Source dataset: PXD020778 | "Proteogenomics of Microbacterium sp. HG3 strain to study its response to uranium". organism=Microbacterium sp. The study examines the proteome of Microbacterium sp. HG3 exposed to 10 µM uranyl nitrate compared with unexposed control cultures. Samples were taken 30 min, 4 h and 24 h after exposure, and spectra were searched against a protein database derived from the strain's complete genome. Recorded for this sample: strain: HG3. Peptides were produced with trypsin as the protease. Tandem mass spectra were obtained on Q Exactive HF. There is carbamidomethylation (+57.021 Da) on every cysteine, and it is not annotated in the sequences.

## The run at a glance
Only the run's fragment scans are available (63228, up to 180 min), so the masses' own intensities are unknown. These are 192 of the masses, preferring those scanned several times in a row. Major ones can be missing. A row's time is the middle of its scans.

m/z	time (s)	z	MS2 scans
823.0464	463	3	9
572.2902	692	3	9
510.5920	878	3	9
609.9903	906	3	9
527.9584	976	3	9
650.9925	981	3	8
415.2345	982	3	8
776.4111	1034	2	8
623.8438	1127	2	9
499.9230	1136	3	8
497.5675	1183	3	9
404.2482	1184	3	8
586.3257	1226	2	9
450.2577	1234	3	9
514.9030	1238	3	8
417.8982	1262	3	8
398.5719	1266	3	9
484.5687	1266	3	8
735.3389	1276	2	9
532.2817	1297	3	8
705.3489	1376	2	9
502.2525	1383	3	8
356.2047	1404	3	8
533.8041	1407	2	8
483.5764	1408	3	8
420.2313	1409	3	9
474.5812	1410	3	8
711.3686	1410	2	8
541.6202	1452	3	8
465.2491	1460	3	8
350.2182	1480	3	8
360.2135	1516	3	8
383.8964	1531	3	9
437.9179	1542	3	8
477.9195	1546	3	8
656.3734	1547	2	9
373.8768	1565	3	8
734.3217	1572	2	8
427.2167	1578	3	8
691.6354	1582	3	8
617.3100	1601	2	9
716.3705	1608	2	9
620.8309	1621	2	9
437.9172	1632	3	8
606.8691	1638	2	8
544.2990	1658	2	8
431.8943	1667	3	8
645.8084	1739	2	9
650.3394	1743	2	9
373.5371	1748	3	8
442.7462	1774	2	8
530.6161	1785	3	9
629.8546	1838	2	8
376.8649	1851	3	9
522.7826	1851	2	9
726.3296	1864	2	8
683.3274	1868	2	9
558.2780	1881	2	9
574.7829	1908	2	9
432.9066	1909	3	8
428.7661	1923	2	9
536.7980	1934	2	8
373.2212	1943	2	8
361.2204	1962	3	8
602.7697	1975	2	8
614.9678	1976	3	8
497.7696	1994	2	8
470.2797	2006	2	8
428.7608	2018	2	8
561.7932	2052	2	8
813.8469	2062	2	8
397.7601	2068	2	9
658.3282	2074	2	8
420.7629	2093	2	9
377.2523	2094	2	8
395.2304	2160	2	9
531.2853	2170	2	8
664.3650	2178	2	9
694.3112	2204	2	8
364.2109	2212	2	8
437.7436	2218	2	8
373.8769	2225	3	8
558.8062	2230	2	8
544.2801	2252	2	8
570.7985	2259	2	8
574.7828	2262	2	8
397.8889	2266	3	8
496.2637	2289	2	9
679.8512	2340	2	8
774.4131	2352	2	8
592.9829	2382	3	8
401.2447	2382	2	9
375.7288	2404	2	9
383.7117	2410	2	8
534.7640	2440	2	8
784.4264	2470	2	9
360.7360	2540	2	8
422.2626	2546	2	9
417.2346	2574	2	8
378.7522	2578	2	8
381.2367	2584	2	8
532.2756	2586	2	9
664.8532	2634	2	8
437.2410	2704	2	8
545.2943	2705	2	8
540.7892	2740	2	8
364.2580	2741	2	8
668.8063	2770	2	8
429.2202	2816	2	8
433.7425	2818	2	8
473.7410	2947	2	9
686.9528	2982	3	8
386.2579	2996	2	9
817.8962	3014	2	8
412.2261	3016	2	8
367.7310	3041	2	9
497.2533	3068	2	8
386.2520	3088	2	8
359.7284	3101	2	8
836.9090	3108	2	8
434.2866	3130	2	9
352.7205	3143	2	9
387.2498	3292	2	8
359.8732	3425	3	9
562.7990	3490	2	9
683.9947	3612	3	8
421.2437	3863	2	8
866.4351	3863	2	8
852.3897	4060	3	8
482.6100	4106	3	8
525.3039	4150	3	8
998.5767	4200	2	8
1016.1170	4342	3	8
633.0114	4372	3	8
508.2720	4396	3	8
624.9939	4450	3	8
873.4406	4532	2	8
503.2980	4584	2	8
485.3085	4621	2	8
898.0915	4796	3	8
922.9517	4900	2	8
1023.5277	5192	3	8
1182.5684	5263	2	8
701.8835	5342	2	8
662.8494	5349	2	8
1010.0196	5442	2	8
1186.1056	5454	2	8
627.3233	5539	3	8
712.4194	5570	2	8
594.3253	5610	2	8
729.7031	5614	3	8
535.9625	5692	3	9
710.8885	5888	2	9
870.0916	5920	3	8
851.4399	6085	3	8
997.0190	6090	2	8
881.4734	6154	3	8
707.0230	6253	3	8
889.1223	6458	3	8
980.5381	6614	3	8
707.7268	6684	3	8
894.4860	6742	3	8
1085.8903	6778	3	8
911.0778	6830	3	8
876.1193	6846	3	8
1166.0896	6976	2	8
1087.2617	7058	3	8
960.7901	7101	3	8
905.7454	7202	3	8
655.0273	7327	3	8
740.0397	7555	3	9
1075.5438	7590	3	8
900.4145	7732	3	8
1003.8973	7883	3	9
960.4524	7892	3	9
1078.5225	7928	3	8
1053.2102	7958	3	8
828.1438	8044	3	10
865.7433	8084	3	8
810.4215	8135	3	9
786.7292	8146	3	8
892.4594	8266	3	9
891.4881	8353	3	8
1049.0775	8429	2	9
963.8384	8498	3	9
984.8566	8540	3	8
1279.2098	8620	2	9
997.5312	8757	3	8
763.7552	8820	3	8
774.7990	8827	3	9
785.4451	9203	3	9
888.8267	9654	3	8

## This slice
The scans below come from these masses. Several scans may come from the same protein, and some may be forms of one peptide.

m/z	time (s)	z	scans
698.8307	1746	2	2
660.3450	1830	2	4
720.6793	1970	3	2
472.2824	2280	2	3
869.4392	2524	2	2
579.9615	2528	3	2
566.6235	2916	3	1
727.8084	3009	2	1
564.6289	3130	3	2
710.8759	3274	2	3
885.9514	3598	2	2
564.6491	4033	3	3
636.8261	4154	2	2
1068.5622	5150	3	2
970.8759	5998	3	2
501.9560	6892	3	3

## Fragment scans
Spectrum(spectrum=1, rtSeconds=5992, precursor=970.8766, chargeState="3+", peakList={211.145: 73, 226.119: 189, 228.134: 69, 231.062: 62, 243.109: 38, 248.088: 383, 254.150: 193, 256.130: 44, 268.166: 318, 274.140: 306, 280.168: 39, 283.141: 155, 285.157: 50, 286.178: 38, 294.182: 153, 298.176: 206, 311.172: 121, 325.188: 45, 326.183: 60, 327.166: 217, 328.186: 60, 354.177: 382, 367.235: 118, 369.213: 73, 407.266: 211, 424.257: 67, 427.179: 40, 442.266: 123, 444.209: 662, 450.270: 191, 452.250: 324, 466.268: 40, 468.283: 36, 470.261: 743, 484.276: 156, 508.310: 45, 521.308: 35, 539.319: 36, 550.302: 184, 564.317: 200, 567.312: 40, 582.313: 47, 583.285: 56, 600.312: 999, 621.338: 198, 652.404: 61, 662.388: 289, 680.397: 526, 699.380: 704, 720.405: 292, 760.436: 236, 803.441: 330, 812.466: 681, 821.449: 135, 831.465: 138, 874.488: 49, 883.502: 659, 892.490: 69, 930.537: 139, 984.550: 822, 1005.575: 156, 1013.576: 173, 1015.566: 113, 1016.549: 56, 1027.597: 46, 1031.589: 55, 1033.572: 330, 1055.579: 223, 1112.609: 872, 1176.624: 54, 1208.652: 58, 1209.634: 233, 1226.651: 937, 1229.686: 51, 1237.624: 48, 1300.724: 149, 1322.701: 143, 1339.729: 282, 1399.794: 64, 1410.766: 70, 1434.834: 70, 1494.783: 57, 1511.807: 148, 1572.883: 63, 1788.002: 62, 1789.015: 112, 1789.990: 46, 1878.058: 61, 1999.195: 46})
Putative peptide: TATPVPIPQGAPVAVTAINGATAIVRPVND (confidence 99%)
What each peak is: {"int. PI": 211.145, "int. PQ": 226.119, "int. IN": 228.134, "y2-NH3": 231.062, "int. NGA": 243.109, "y2": 248.088, "b3-H2O": 256.130, "int. APV": 268.166, "b3": 274.140, "int. TPV-H2O": 280.168, "int. PQG": 283.141, "int. ING": 285.157, "int. TAI": 286.178, "int. PVP": 294.182, "int. TPV": 298.176, "int. PVN": 311.172, "int. GAPV": 325.188, "int. PQGA": 354.177, "int. PVAV": 367.235, "int. ATPV": 369.213, "int. PVPI": 407.266, "y4-NH3": 427.179, "a5": 442.266, "y4": 444.209, "b5-H2O": 452.250, "int. PVAVT": 468.283, "b5": 470.261, "a6": 539.319, "int. PQGAPV": 550.302, "int. PIPQGA": 564.317, "b6": 567.312, "y5-NH3": 583.285, "y5": 600.312, "a7": 652.404, "b7-H2O": 662.388, "b7": 680.397, "y6": 699.380, "y7": 812.466, "y8": 883.502, "y9": 984.550, "a11": 1005.575, "b11-H2O": 1015.566, "b11-NH3": 1016.549, "b11": 1033.572, "y10": 1055.579, "y11": 1112.609, "y12-H2O": 1208.652, "y12-NH3": 1209.634, "y12": 1226.651, "b13": 1229.686, "b14": 1300.724, "y13-NH3": 1322.701, "y13": 1339.729, "b15": 1399.794, "y14": 1410.766, "y15-NH3": 1494.783, "y15": 1511.807, "y19": 1878.058}

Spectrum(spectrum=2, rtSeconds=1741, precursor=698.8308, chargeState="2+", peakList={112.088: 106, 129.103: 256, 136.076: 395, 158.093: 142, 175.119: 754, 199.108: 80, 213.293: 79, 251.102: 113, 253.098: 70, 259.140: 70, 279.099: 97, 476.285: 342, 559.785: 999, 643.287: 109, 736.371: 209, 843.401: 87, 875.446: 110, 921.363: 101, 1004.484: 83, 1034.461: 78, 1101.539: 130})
Putative peptide: YDPERMELSTR (confidence 99%)
Source protein: FAD-binding protein (NMQ05_03100, A0ACD4B7N3, Microbacterium maritypicum)
What each peak is: {"imm R-NH3": 112.088, "imm Y": 136.076, "y1-NH3": 158.093, "y1": 175.119, "a2": 251.102, "y2-NH3": 259.140, "b2": 279.099, "y4": 476.285, "y9(2+)": 559.785, "b5-H2O": 643.287, "y6": 736.371, "y7-NH3": 875.446, "b7": 921.363, "y8-NH3": 1004.484, "b8": 1034.461, "y9-NH3": 1101.539}

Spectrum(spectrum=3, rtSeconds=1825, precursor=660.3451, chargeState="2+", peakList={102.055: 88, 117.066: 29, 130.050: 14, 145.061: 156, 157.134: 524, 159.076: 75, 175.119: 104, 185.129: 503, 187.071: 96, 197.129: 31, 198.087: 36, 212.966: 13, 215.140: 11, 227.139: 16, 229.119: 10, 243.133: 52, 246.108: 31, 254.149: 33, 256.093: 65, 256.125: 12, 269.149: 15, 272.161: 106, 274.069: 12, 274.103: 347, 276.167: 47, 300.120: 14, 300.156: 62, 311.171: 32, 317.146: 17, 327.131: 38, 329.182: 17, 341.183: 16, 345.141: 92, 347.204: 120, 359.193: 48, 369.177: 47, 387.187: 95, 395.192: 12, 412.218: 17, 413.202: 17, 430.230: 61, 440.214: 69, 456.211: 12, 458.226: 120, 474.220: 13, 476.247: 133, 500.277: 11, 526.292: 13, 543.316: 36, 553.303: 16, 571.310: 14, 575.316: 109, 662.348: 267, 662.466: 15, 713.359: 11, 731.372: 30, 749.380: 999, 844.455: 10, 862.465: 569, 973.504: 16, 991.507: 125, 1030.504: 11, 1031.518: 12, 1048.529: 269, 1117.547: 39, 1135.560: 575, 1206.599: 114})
Putative peptide: LASGEISSVEATR (confidence 99%)
What each peak is: {"imm E": 102.055, "int. SG-CO": 117.066, "int. SG": 145.061, "a2": 157.134, "int. AS": 159.076, "y1": 175.119, "b2": 185.129, "int. GE": 187.071, "int. EI-CO": 215.140, "int. VE": 229.119, "int. EI": 243.133, "b3-H2O": 254.149, "int. SGE-H2O": 256.093, "b3": 272.161, "int. SGE": 274.103, "y2": 276.167, "int. GEI": 300.156, "b4-H2O": 311.171, "b4": 329.182, "int. ASGE": 345.141, "y3": 347.204, "int. SGEI": 387.187, "a5": 430.230, "b5-H2O": 440.214, "b5": 458.226, "y4": 476.247, "a6": 543.316, "b6-H2O": 553.303, "b6": 571.310, "y5": 575.316, "y6": 662.348, "y7-H2O": 731.372, "y7": 749.380, "y8": 862.465, "y9-H2O": 973.504, "y9": 991.507, "y10": 1048.529, "y11-H2O": 1117.547, "y11": 1135.560, "y12": 1206.599}

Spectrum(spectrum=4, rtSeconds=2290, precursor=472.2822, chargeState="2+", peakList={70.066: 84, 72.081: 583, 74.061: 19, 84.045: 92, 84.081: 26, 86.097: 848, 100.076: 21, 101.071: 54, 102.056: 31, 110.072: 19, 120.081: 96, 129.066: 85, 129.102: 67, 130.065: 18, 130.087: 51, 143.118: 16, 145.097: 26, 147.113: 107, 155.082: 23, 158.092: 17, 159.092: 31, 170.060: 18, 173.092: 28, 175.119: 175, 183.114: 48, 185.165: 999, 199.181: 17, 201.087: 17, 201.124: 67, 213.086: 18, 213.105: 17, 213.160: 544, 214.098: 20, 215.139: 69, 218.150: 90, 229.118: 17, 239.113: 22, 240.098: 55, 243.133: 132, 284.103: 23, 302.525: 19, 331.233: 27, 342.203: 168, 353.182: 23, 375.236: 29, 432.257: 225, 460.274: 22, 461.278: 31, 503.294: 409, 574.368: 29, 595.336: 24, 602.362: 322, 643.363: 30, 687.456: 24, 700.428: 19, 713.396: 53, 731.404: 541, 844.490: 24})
Putative peptide: VLEVAGSLR (confidence 98%)
What each peak is: {"imm V": 72.081, "imm E-H2O": 84.045, "imm L/I": 86.097, "int. AG-CO": 101.071, "imm E": 102.056, "int. AG": 129.066, "y1-NH3": 158.092, "y1": 175.119, "int. SL-H2O": 183.114, "a2": 185.165, "int. SL": 201.124, "b2": 213.160, "int. LE-CO": 215.139, "int. EV": 229.118, "int. LE": 243.133, "b3": 342.203, "y3": 375.236, "y4": 432.257, "y5": 503.294, "y6": 602.362, "y7-H2O": 713.396, "y7": 731.404, "y8": 844.490}

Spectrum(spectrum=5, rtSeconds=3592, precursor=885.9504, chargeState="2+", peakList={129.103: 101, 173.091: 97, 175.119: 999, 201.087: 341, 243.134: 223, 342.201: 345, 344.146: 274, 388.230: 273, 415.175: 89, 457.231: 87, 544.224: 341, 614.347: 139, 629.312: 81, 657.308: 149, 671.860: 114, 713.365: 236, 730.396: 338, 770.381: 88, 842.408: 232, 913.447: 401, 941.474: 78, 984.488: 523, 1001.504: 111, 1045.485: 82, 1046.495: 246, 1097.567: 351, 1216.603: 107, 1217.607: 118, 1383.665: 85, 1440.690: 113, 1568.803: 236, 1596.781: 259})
Putative peptide: AEIDDLLAAEGRENVR (confidence 99%)
Source protein: FAD-binding protein (NMQ05_03100, A0ACD4B7N3, Microbacterium maritypicum)
What each peak is: {"a2": 173.091, "y1": 175.119, "b2": 201.087, "int. EI": 243.134, "int. DLL": 342.201, "int. IDD": 344.146, "y3": 388.230, "y8-NH3(2+)": 457.231, "b5": 544.224, "y11(2+)": 614.347, "a6": 629.312, "b6": 657.308, "y12(2+)": 671.860, "y6-NH3": 713.365, "y6": 730.396, "b7": 770.381, "y7-NH3": 842.408, "y8-NH3": 913.447, "y9-NH3": 984.488, "y9": 1001.504, "y10-NH3": 1097.567, "b13": 1383.665, "y13-NH3": 1440.690, "b15": 1596.781}

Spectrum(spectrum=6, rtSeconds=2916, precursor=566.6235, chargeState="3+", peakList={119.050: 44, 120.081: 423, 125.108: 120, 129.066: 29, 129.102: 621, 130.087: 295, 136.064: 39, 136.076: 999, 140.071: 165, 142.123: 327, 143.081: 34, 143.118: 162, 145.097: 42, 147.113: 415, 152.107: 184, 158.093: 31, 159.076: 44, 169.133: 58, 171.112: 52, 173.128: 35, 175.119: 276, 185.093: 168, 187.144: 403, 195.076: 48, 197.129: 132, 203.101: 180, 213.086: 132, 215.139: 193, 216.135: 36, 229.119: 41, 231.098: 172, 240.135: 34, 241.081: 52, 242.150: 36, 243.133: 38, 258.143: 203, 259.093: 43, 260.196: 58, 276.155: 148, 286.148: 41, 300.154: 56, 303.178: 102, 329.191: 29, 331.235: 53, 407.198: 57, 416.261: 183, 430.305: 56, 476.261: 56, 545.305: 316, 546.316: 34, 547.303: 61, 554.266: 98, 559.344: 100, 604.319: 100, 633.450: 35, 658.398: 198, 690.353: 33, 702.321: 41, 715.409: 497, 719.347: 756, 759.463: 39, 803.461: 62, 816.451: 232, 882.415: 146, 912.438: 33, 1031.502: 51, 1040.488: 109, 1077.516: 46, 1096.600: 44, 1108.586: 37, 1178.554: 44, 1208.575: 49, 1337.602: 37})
Putative peptide: RTAFAGDYTGLEIQR (confidence 99%)
Source protein: FAD-binding protein (NMQ05_03100, A0ACD4B7N3, Microbacterium maritypicum)
What each peak is: {"imm F": 120.081, "int. AG": 129.066, "imm Y": 136.076, "int. GL-CO": 143.118, "y1-NH3": 158.093, "int. TG": 159.076, "int. GL": 171.112, "y1": 175.119, "int. LE-CO": 215.139, "int. IQ": 242.150, "int. LE": 243.133, "y2-NH3": 286.148, "int. GLE": 300.154, "y2": 303.178, "b3": 329.191, "y3": 416.261, "b4": 476.261, "y4": 545.305, "b5": 547.303, "b6": 604.319, "y5": 658.398, "b7-NH3": 702.321, "y6": 715.409, "b7": 719.347, "y7": 816.451, "b8": 882.415, "b10": 1040.488, "y9-NH3": 1077.516}

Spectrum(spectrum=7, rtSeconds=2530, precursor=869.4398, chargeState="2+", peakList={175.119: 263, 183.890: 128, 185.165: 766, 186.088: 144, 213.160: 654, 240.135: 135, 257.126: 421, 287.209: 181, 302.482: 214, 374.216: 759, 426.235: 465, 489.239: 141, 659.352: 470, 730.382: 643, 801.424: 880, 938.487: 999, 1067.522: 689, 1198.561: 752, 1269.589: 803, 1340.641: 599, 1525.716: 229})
Putative peptide: IVGQAAMEHAAGLDAQR (confidence 99%)
Source protein: FAD-binding protein (NMQ05_03100, A0ACD4B7N3, Microbacterium maritypicum)
What each peak is: {"y1": 175.119, "a2": 185.165, "int. GQ": 186.088, "b2": 213.160, "int. GQA": 257.126, "y3": 374.216, "y4": 489.239, "y6": 659.352, "y7": 730.382, "y8": 801.424, "y9": 938.487, "y10": 1067.522, "y11": 1198.561, "y12": 1269.589, "y13": 1340.641, "y15": 1525.716}

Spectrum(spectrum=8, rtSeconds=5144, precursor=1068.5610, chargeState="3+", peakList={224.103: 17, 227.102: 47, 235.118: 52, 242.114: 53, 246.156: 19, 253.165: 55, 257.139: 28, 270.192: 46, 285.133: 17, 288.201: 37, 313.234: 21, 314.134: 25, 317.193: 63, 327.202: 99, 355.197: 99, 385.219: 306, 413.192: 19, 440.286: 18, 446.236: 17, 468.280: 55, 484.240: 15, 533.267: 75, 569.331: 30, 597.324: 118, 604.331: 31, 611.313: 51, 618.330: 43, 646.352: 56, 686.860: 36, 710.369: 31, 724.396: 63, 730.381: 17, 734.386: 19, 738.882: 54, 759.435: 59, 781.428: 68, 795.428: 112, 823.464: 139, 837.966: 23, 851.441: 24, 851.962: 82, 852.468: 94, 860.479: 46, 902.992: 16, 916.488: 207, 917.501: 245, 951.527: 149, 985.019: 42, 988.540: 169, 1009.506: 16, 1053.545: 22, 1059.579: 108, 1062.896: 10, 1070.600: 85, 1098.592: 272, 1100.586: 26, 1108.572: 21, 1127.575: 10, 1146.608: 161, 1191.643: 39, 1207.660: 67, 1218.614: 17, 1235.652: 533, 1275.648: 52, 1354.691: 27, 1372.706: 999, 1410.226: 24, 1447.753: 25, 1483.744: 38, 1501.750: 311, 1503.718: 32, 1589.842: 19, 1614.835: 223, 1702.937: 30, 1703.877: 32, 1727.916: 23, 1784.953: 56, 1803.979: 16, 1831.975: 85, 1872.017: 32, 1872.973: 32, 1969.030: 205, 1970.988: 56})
Putative peptide: LRDPELVQFHPSGIIEPESAAGTLISEAAR (confidence 99%)
Source protein: FAD-binding protein (NMQ05_03100, A0ACD4B7N3, Microbacterium maritypicum)
What each peak is: {"int. PSG-H2O": 224.103, "int. PE": 227.102, "int. HP": 235.118, "int. PSG": 242.114, "y2": 246.156, "b2-NH3": 253.165, "int. FH-CO": 257.139, "b2": 270.192, "int. FH": 285.133, "int. PES": 314.134, "y3": 317.193, "int. PSGI": 355.197, "b3": 385.219, "int. QFH": 413.192, "y4": 446.236, "int. PSGII": 468.280, "y5": 533.267, "int. PSGIIE": 597.324, "b5": 611.313, "b10(2+)": 618.330, "y6": 646.352, "y14(2+)": 686.860, "b12(2+)": 710.369, "b6": 724.396, "b13(2+)": 738.882, "y7": 759.435, "b14(2+)": 795.428, "b7": 823.464, "b15(2+)": 851.962, "b15(2+)+i": 852.468, "y8": 860.479, "b16(2+)": 916.488, "y9": 917.501, "b8": 951.527, "y20(2+)": 985.019, "y10": 988.540, "y21(2+)": 1053.545, "y11": 1059.579, "parent-NH3(3+)": 1062.896, "a9": 1070.600, "b9": 1098.592, "b20(2+)": 1108.572, "y12": 1146.608, "a10": 1207.660, "b10-NH3": 1218.614, "b10": 1235.652, "y13": 1275.648, "y14-H2O": 1354.691, "y14": 1372.706, "y27(2+)": 1410.226, "y15-H2O": 1483.744, "y15": 1501.750, "b14": 1589.842, "y16": 1614.835, "b15": 1702.937, "y17": 1727.916, "y18": 1784.953, "a16": 1803.979, "b16": 1831.975, "y20": 1969.030}

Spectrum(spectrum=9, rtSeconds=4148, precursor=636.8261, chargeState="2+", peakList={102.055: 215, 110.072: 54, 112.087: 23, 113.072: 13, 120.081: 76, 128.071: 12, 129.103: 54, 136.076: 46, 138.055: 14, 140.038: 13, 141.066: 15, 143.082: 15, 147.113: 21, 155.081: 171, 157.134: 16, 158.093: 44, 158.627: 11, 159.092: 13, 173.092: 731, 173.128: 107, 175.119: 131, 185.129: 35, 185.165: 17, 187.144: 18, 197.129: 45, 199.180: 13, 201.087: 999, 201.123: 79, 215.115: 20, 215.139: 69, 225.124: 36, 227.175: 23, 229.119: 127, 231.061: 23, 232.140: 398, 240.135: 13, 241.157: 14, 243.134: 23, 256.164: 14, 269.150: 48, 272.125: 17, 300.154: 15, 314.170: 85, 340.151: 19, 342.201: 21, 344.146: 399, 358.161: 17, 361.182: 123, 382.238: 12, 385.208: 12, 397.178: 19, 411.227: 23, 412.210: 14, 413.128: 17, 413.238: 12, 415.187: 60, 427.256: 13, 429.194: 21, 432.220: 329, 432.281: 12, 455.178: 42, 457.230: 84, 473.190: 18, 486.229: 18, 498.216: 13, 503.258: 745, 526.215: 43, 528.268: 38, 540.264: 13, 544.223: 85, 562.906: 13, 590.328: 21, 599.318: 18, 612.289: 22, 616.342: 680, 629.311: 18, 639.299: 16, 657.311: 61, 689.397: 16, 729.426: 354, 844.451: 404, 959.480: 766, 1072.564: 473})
Relative to scan 5, this peptide measures about 498.25 Da lighter. Shared peaks include that scan's b2, b5, b6 and y1. Shifted by that mass: scan 5's y6 to 232.140 (y2 here), y9 to 503.258 (y5 here).
Putative peptide: AEIDDLLAAEGR (confidence 99%)
Source protein: FAD-binding protein (NMQ05_03100, A0ACD4B7N3, Microbacterium maritypicum)
What each peak is: {"imm E": 102.055, "imm R-NH3": 112.087, "int. AA": 143.082, "int. LA-CO": 157.134, "y1-NH3": 158.093, "a2": 173.092, "y1": 175.119, "int. LA": 185.129, "int. LL-CO": 199.180, "b2": 201.087, "int. ID-CO": 201.123, "y2-NH3": 215.115, "int. EI-CO": 215.139, "int. EI-H2O": 225.124, "int. LL": 227.175, "int. ID": 229.119, "int. DD": 231.061, "y2": 232.140, "int. EI": 243.134, "int. LAA": 256.164, "int. AAE": 272.125, "b3": 314.170, "int. EID-H2O": 340.151, "int. DLL": 342.201, "int. IDD": 344.146, "int. EID": 358.161, "y3": 361.182, "int. LAAE": 385.208, "int. DLLA": 413.238, "b4": 429.194, "y4": 432.220, "int. IDDL": 457.230, "int. EIDD": 473.190, "y5-NH3": 486.229, "y5": 503.258, "b5-H2O": 526.215, "y10-NH3(2+)": 528.268, "b5": 544.223, "y6-NH3": 599.318, "y6": 616.342, "a6": 629.311, "b6-H2O": 639.299, "b6": 657.311, "y7": 729.426, "y8": 844.451, "y9": 959.480, "y10": 1072.564}

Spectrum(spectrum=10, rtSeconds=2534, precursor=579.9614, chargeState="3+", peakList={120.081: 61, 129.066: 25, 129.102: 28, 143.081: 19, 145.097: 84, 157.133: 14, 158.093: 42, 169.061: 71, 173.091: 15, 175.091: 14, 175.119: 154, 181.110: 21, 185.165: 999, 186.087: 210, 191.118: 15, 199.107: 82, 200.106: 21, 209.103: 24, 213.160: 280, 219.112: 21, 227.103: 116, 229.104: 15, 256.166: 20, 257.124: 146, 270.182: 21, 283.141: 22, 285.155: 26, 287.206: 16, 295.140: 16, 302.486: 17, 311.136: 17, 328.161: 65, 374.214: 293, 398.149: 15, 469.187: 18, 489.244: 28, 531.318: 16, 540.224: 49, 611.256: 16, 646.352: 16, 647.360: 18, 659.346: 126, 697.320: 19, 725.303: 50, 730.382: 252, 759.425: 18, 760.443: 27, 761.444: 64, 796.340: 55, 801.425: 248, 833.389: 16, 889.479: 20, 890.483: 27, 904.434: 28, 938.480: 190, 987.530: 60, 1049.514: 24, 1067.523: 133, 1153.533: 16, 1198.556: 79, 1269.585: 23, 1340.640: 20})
Same neutral mass as scan 7, in a different charge state and at about the same time. The peaks in common include scan 7's y6, y7, y8, y9, y10, y11, y12 and y13.
Putative peptide: IVGQAAMEHAAGLDAQR (confidence 99%)
Source protein: FAD-binding protein (NMQ05_03100, A0ACD4B7N3, Microbacterium maritypicum)
What each peak is: {"int. AG": 129.066, "int. AA": 143.081, "y1-NH3": 158.093, "y1": 175.119, "int. HA-CO": 181.110, "a2": 185.165, "int. GQ": 186.087, "int. HA": 209.103, "b2": 213.160, "int. GQA": 257.124, "b3": 270.182, "int. VGQ": 285.155, "int. GQAA": 328.161, "y3": 374.214, "int. MEH": 398.149, "int. AMEH": 469.187, "y4": 489.244, "y6": 659.346, "y7": 730.382, "y8": 801.425, "y9": 938.480, "y10-H2O": 1049.514, "y10": 1067.523, "y11": 1198.556, "y12": 1269.585, "y13": 1340.640}

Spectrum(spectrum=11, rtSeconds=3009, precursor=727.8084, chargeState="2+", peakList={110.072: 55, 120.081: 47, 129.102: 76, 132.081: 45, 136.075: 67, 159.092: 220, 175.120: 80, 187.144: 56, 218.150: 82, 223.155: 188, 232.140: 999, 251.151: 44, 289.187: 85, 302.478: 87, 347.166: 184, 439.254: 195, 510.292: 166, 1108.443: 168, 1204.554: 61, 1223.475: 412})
Putative peptide: WGMDFAREDDGR (confidence 90%)
Source protein: FAD-binding protein (NMQ05_03100, A0ACD4B7N3, Microbacterium maritypicum)
What each peak is: {"imm F": 120.081, "imm W": 159.092, "y1": 175.120, "y2": 232.140, "y3": 347.166, "b9": 1108.443, "b10": 1223.475}

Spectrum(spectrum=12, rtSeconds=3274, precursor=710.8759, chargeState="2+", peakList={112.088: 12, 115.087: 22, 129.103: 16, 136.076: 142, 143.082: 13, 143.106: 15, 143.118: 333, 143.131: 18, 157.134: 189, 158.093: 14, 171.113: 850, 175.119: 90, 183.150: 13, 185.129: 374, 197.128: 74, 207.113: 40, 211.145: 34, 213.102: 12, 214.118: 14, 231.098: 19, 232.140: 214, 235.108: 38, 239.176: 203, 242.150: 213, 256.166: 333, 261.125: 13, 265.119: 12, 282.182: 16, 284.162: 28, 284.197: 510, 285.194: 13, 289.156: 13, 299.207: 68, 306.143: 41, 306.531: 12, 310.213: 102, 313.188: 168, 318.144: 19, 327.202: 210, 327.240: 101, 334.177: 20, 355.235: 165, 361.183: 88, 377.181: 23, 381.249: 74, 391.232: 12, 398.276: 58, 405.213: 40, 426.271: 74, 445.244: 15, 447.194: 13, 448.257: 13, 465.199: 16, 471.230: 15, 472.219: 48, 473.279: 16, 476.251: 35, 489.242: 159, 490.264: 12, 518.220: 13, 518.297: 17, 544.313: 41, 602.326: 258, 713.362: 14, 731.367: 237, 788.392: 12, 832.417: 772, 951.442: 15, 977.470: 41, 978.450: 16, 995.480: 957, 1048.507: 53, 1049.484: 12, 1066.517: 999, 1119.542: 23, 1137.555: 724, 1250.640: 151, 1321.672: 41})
Putative peptide: VALAAYTEIQEGR (confidence 99%)
Source protein: FAD-binding protein (NMQ05_03100, A0ACD4B7N3, Microbacterium maritypicum)
What each peak is: {"imm R-NH3": 112.088, "int. AA-CO": 115.087, "imm Y": 136.076, "int. AA": 143.082, "a2": 143.118, "int. AL-CO": 157.134, "y1-NH3": 158.093, "b2": 171.113, "y1": 175.119, "int. AL": 185.129, "int. AY-CO": 207.113, "int. TE": 231.098, "y2": 232.140, "int. AY": 235.108, "int. IQ": 242.150, "int. ALA": 256.166, "int. YT": 265.119, "b3": 284.197, "int. AAY": 306.143, "int. ALAA": 327.202, "a4": 327.240, "b4": 355.235, "y3": 361.183, "a5": 398.276, "b5": 426.271, "int. AYTE": 465.199, "y4-H2O": 471.230, "y4-NH3": 472.219, "y4": 489.242, "y5": 602.326, "y6-H2O": 713.362, "y6": 731.367, "y7": 832.417, "y8-H2O": 977.470, "y8-NH3": 978.450, "y8": 995.480, "y9-H2O": 1048.507, "y9-NH3": 1049.484, "y9": 1066.517, "y10-H2O": 1119.542, "y10": 1137.555, "y11": 1250.640, "y12": 1321.672}

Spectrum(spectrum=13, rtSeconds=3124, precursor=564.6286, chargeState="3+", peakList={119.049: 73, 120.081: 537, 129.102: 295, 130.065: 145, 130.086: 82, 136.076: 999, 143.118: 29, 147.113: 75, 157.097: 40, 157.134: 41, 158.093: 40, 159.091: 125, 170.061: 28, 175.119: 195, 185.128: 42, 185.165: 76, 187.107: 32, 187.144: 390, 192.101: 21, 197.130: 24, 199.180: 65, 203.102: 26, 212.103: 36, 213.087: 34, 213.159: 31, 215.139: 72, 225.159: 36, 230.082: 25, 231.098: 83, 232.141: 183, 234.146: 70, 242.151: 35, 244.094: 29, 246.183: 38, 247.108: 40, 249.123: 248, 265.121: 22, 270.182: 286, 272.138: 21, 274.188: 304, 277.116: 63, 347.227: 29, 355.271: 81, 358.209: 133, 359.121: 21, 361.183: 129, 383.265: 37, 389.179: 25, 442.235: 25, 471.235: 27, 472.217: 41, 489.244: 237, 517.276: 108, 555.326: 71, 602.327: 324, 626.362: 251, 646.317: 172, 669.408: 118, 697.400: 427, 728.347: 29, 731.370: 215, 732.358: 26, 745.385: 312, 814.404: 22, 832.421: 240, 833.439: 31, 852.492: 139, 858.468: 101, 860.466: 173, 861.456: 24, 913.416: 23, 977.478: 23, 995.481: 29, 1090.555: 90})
Against scan 12, this peptide measures about 271.13 Da heavier. The peaks in common include scan 12's y1, y2, y3, y4, y5, y6, y7 and y8. Shifted by that mass: that scan's b3 to 555.326 (b5 here), b4 to 626.362 (b6 here), b5 to 697.400 (b7 here).
Putative peptide: DRVALAAYTEIQEGR (confidence 99%)
Source protein: FAD-binding protein (NMQ05_03100, A0ACD4B7N3, Microbacterium maritypicum)
What each peak is: {"imm Y": 136.076, "int. AL-CO": 157.134, "y1-NH3": 158.093, "y1": 175.119, "int. AL": 185.128, "int. TE-CO": 203.102, "int. TE-H2O": 213.087, "int. TE": 231.098, "y2": 232.141, "int. IQ": 242.151, "int. YT-H2O": 247.108, "int. YT": 265.121, "b2": 272.138, "y3": 361.183, "y4-H2O": 471.235, "y4-NH3": 472.217, "y4": 489.244, "b5": 555.326, "y5": 602.327, "b6": 626.362, "a7": 669.408, "b7": 697.400, "y6": 731.370, "y7-H2O": 814.404, "y7": 832.421, "b8": 860.466, "y8-H2O": 977.478, "y8": 995.481, "b10": 1090.555}

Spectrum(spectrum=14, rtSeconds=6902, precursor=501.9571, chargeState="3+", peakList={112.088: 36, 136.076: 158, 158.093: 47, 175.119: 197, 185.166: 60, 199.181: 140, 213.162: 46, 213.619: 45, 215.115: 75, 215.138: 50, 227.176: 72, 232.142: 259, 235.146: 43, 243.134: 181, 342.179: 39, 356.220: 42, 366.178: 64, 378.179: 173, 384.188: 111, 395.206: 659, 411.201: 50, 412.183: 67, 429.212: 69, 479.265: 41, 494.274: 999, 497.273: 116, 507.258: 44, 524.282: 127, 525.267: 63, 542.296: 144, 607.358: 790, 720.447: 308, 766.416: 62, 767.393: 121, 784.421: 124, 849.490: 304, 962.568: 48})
Putative peptide: LGGNSLIELLVYGR (confidence 99%)
Source protein: FAD-binding protein (NMQ05_03100, A0ACD4B7N3, Microbacterium maritypicum)
What each peak is: {"imm R-NH3": 112.088, "imm Y": 136.076, "y1-NH3": 158.093, "y1": 175.119, "int. LV-CO": 185.166, "int. LI-CO": 199.181, "int. LV": 213.162, "y2-NH3": 215.115, "int. IE-CO": 215.138, "int. LI": 227.176, "y2": 232.142, "int. IE": 243.134, "b4": 342.179, "int. LIE": 356.220, "y3-NH3": 378.179, "y3": 395.206, "b5-H2O": 411.201, "b5-NH3": 412.183, "b5": 429.212, "y4": 494.274, "b6-H2O": 524.282, "b6-NH3": 525.267, "b6": 542.296, "y5": 607.358, "y6": 720.447, "b8-H2O": 766.416, "b8-NH3": 767.393, "b8": 784.421, "y7": 849.490, "y8": 962.568}

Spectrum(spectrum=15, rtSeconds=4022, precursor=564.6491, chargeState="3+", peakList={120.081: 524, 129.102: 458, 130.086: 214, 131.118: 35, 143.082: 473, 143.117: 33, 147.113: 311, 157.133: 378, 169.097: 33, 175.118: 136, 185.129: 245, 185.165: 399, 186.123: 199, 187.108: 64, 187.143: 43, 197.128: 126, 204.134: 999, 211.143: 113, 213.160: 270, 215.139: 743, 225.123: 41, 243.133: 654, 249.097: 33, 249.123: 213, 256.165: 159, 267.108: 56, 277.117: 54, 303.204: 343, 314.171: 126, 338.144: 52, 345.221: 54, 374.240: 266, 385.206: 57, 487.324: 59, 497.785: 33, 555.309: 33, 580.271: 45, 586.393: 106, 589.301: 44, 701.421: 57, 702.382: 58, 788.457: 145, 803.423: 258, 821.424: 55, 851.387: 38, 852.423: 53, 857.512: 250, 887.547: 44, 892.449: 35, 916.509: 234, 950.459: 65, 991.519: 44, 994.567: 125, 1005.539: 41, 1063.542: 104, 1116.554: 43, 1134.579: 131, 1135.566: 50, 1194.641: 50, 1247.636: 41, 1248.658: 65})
Putative peptide: AAIEIAEHGVDVLAVGK (confidence 99%)
Source protein: FAD-binding protein (NMQ05_03100, A0ACD4B7N3, Microbacterium maritypicum)
What each peak is: {"y1-H2O": 129.102, "y1-NH3": 130.086, "b2": 143.082, "y1": 147.113, "y2-H2O": 186.123, "y2-NH3": 187.108, "y2": 204.134, "b3": 256.165, "y3": 303.204, "int. AIE": 314.171, "int. AEH": 338.144, "y4": 374.240, "b4": 385.206, "y5": 487.324, "y10(2+)": 497.785, "y6": 586.393, "y7": 701.421, "y9": 857.512, "b9": 892.449, "b10": 991.519, "y10": 994.567, "y12": 1194.641}
Likely interfering peptide: LVITIEDGIR, charge 2, m/z 564.83; its peaks: y1 175.118, b2 213.160, y3 345.221, y6 702.382, y7 803.423, y8 916.509

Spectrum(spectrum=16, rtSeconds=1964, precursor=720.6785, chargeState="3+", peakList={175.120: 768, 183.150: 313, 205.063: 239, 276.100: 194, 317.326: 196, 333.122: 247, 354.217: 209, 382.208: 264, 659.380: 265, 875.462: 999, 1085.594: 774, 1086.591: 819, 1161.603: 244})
Putative peptide: AGLGM(ox)QAADEDPISEKEVQR (confidence 60%)
What each peak is: {"y1": 175.120, "int. GM(ox)": 205.063, "int. M(ox)Q": 276.100, "int. GM(ox)Q": 333.122, "b5-CH4SO": 382.208, "y5": 659.380, "y7": 875.462, "y9": 1085.594, "y9+i": 1086.591}

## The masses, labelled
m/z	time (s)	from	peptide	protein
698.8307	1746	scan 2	YDPERMELSTR	FAD-binding protein (A0ACD4B7N3)
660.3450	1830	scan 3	LASGEISSVEATR	-
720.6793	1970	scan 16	AGLGM(ox)QAADEDPISEKEVQR (uncertain)	-
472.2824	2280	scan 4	VLEVAGSLR	-
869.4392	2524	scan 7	IVGQAAMEHAAGLDAQR	FAD-binding protein (A0ACD4B7N3)
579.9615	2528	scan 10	IVGQAAMEHAAGLDAQR	FAD-binding protein (A0ACD4B7N3)
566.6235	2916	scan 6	RTAFAGDYTGLEIQR	FAD-binding protein (A0ACD4B7N3)
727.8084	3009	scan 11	WGMDFAREDDGR	FAD-binding protein (A0ACD4B7N3)
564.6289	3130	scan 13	DRVALAAYTEIQEGR	FAD-binding protein (A0ACD4B7N3)
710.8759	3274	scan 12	VALAAYTEIQEGR	FAD-binding protein (A0ACD4B7N3)
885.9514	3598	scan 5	AEIDDLLAAEGRENVR	FAD-binding protein (A0ACD4B7N3)
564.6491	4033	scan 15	AAIEIAEHGVDVLAVGK	FAD-binding protein (A0ACD4B7N3)
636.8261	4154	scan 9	AEIDDLLAAEGR	FAD-binding protein (A0ACD4B7N3)
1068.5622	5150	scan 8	LRDPELVQFHPSGIIEPESAAGTLISEAAR	FAD-binding protein (A0ACD4B7N3)
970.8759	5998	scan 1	TATPVPIPQGAPVAVTAINGATAIVRPVND	-
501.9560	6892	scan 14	LGGNSLIELLVYGR	FAD-binding protein (A0ACD4B7N3)

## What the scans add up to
- Scans 2, 5, 6, 7, 8, 9, 10, 11, 12, 13, 14 and 15: 11 peptides of FAD-binding protein (NMQ05_03100, A0ACD4B7N3, Microbacterium maritypicum). These scans cover residues 24-40, 105-116, 129-143, 229-258, 276-301, 387-417 and 428-443 of its 576 residues.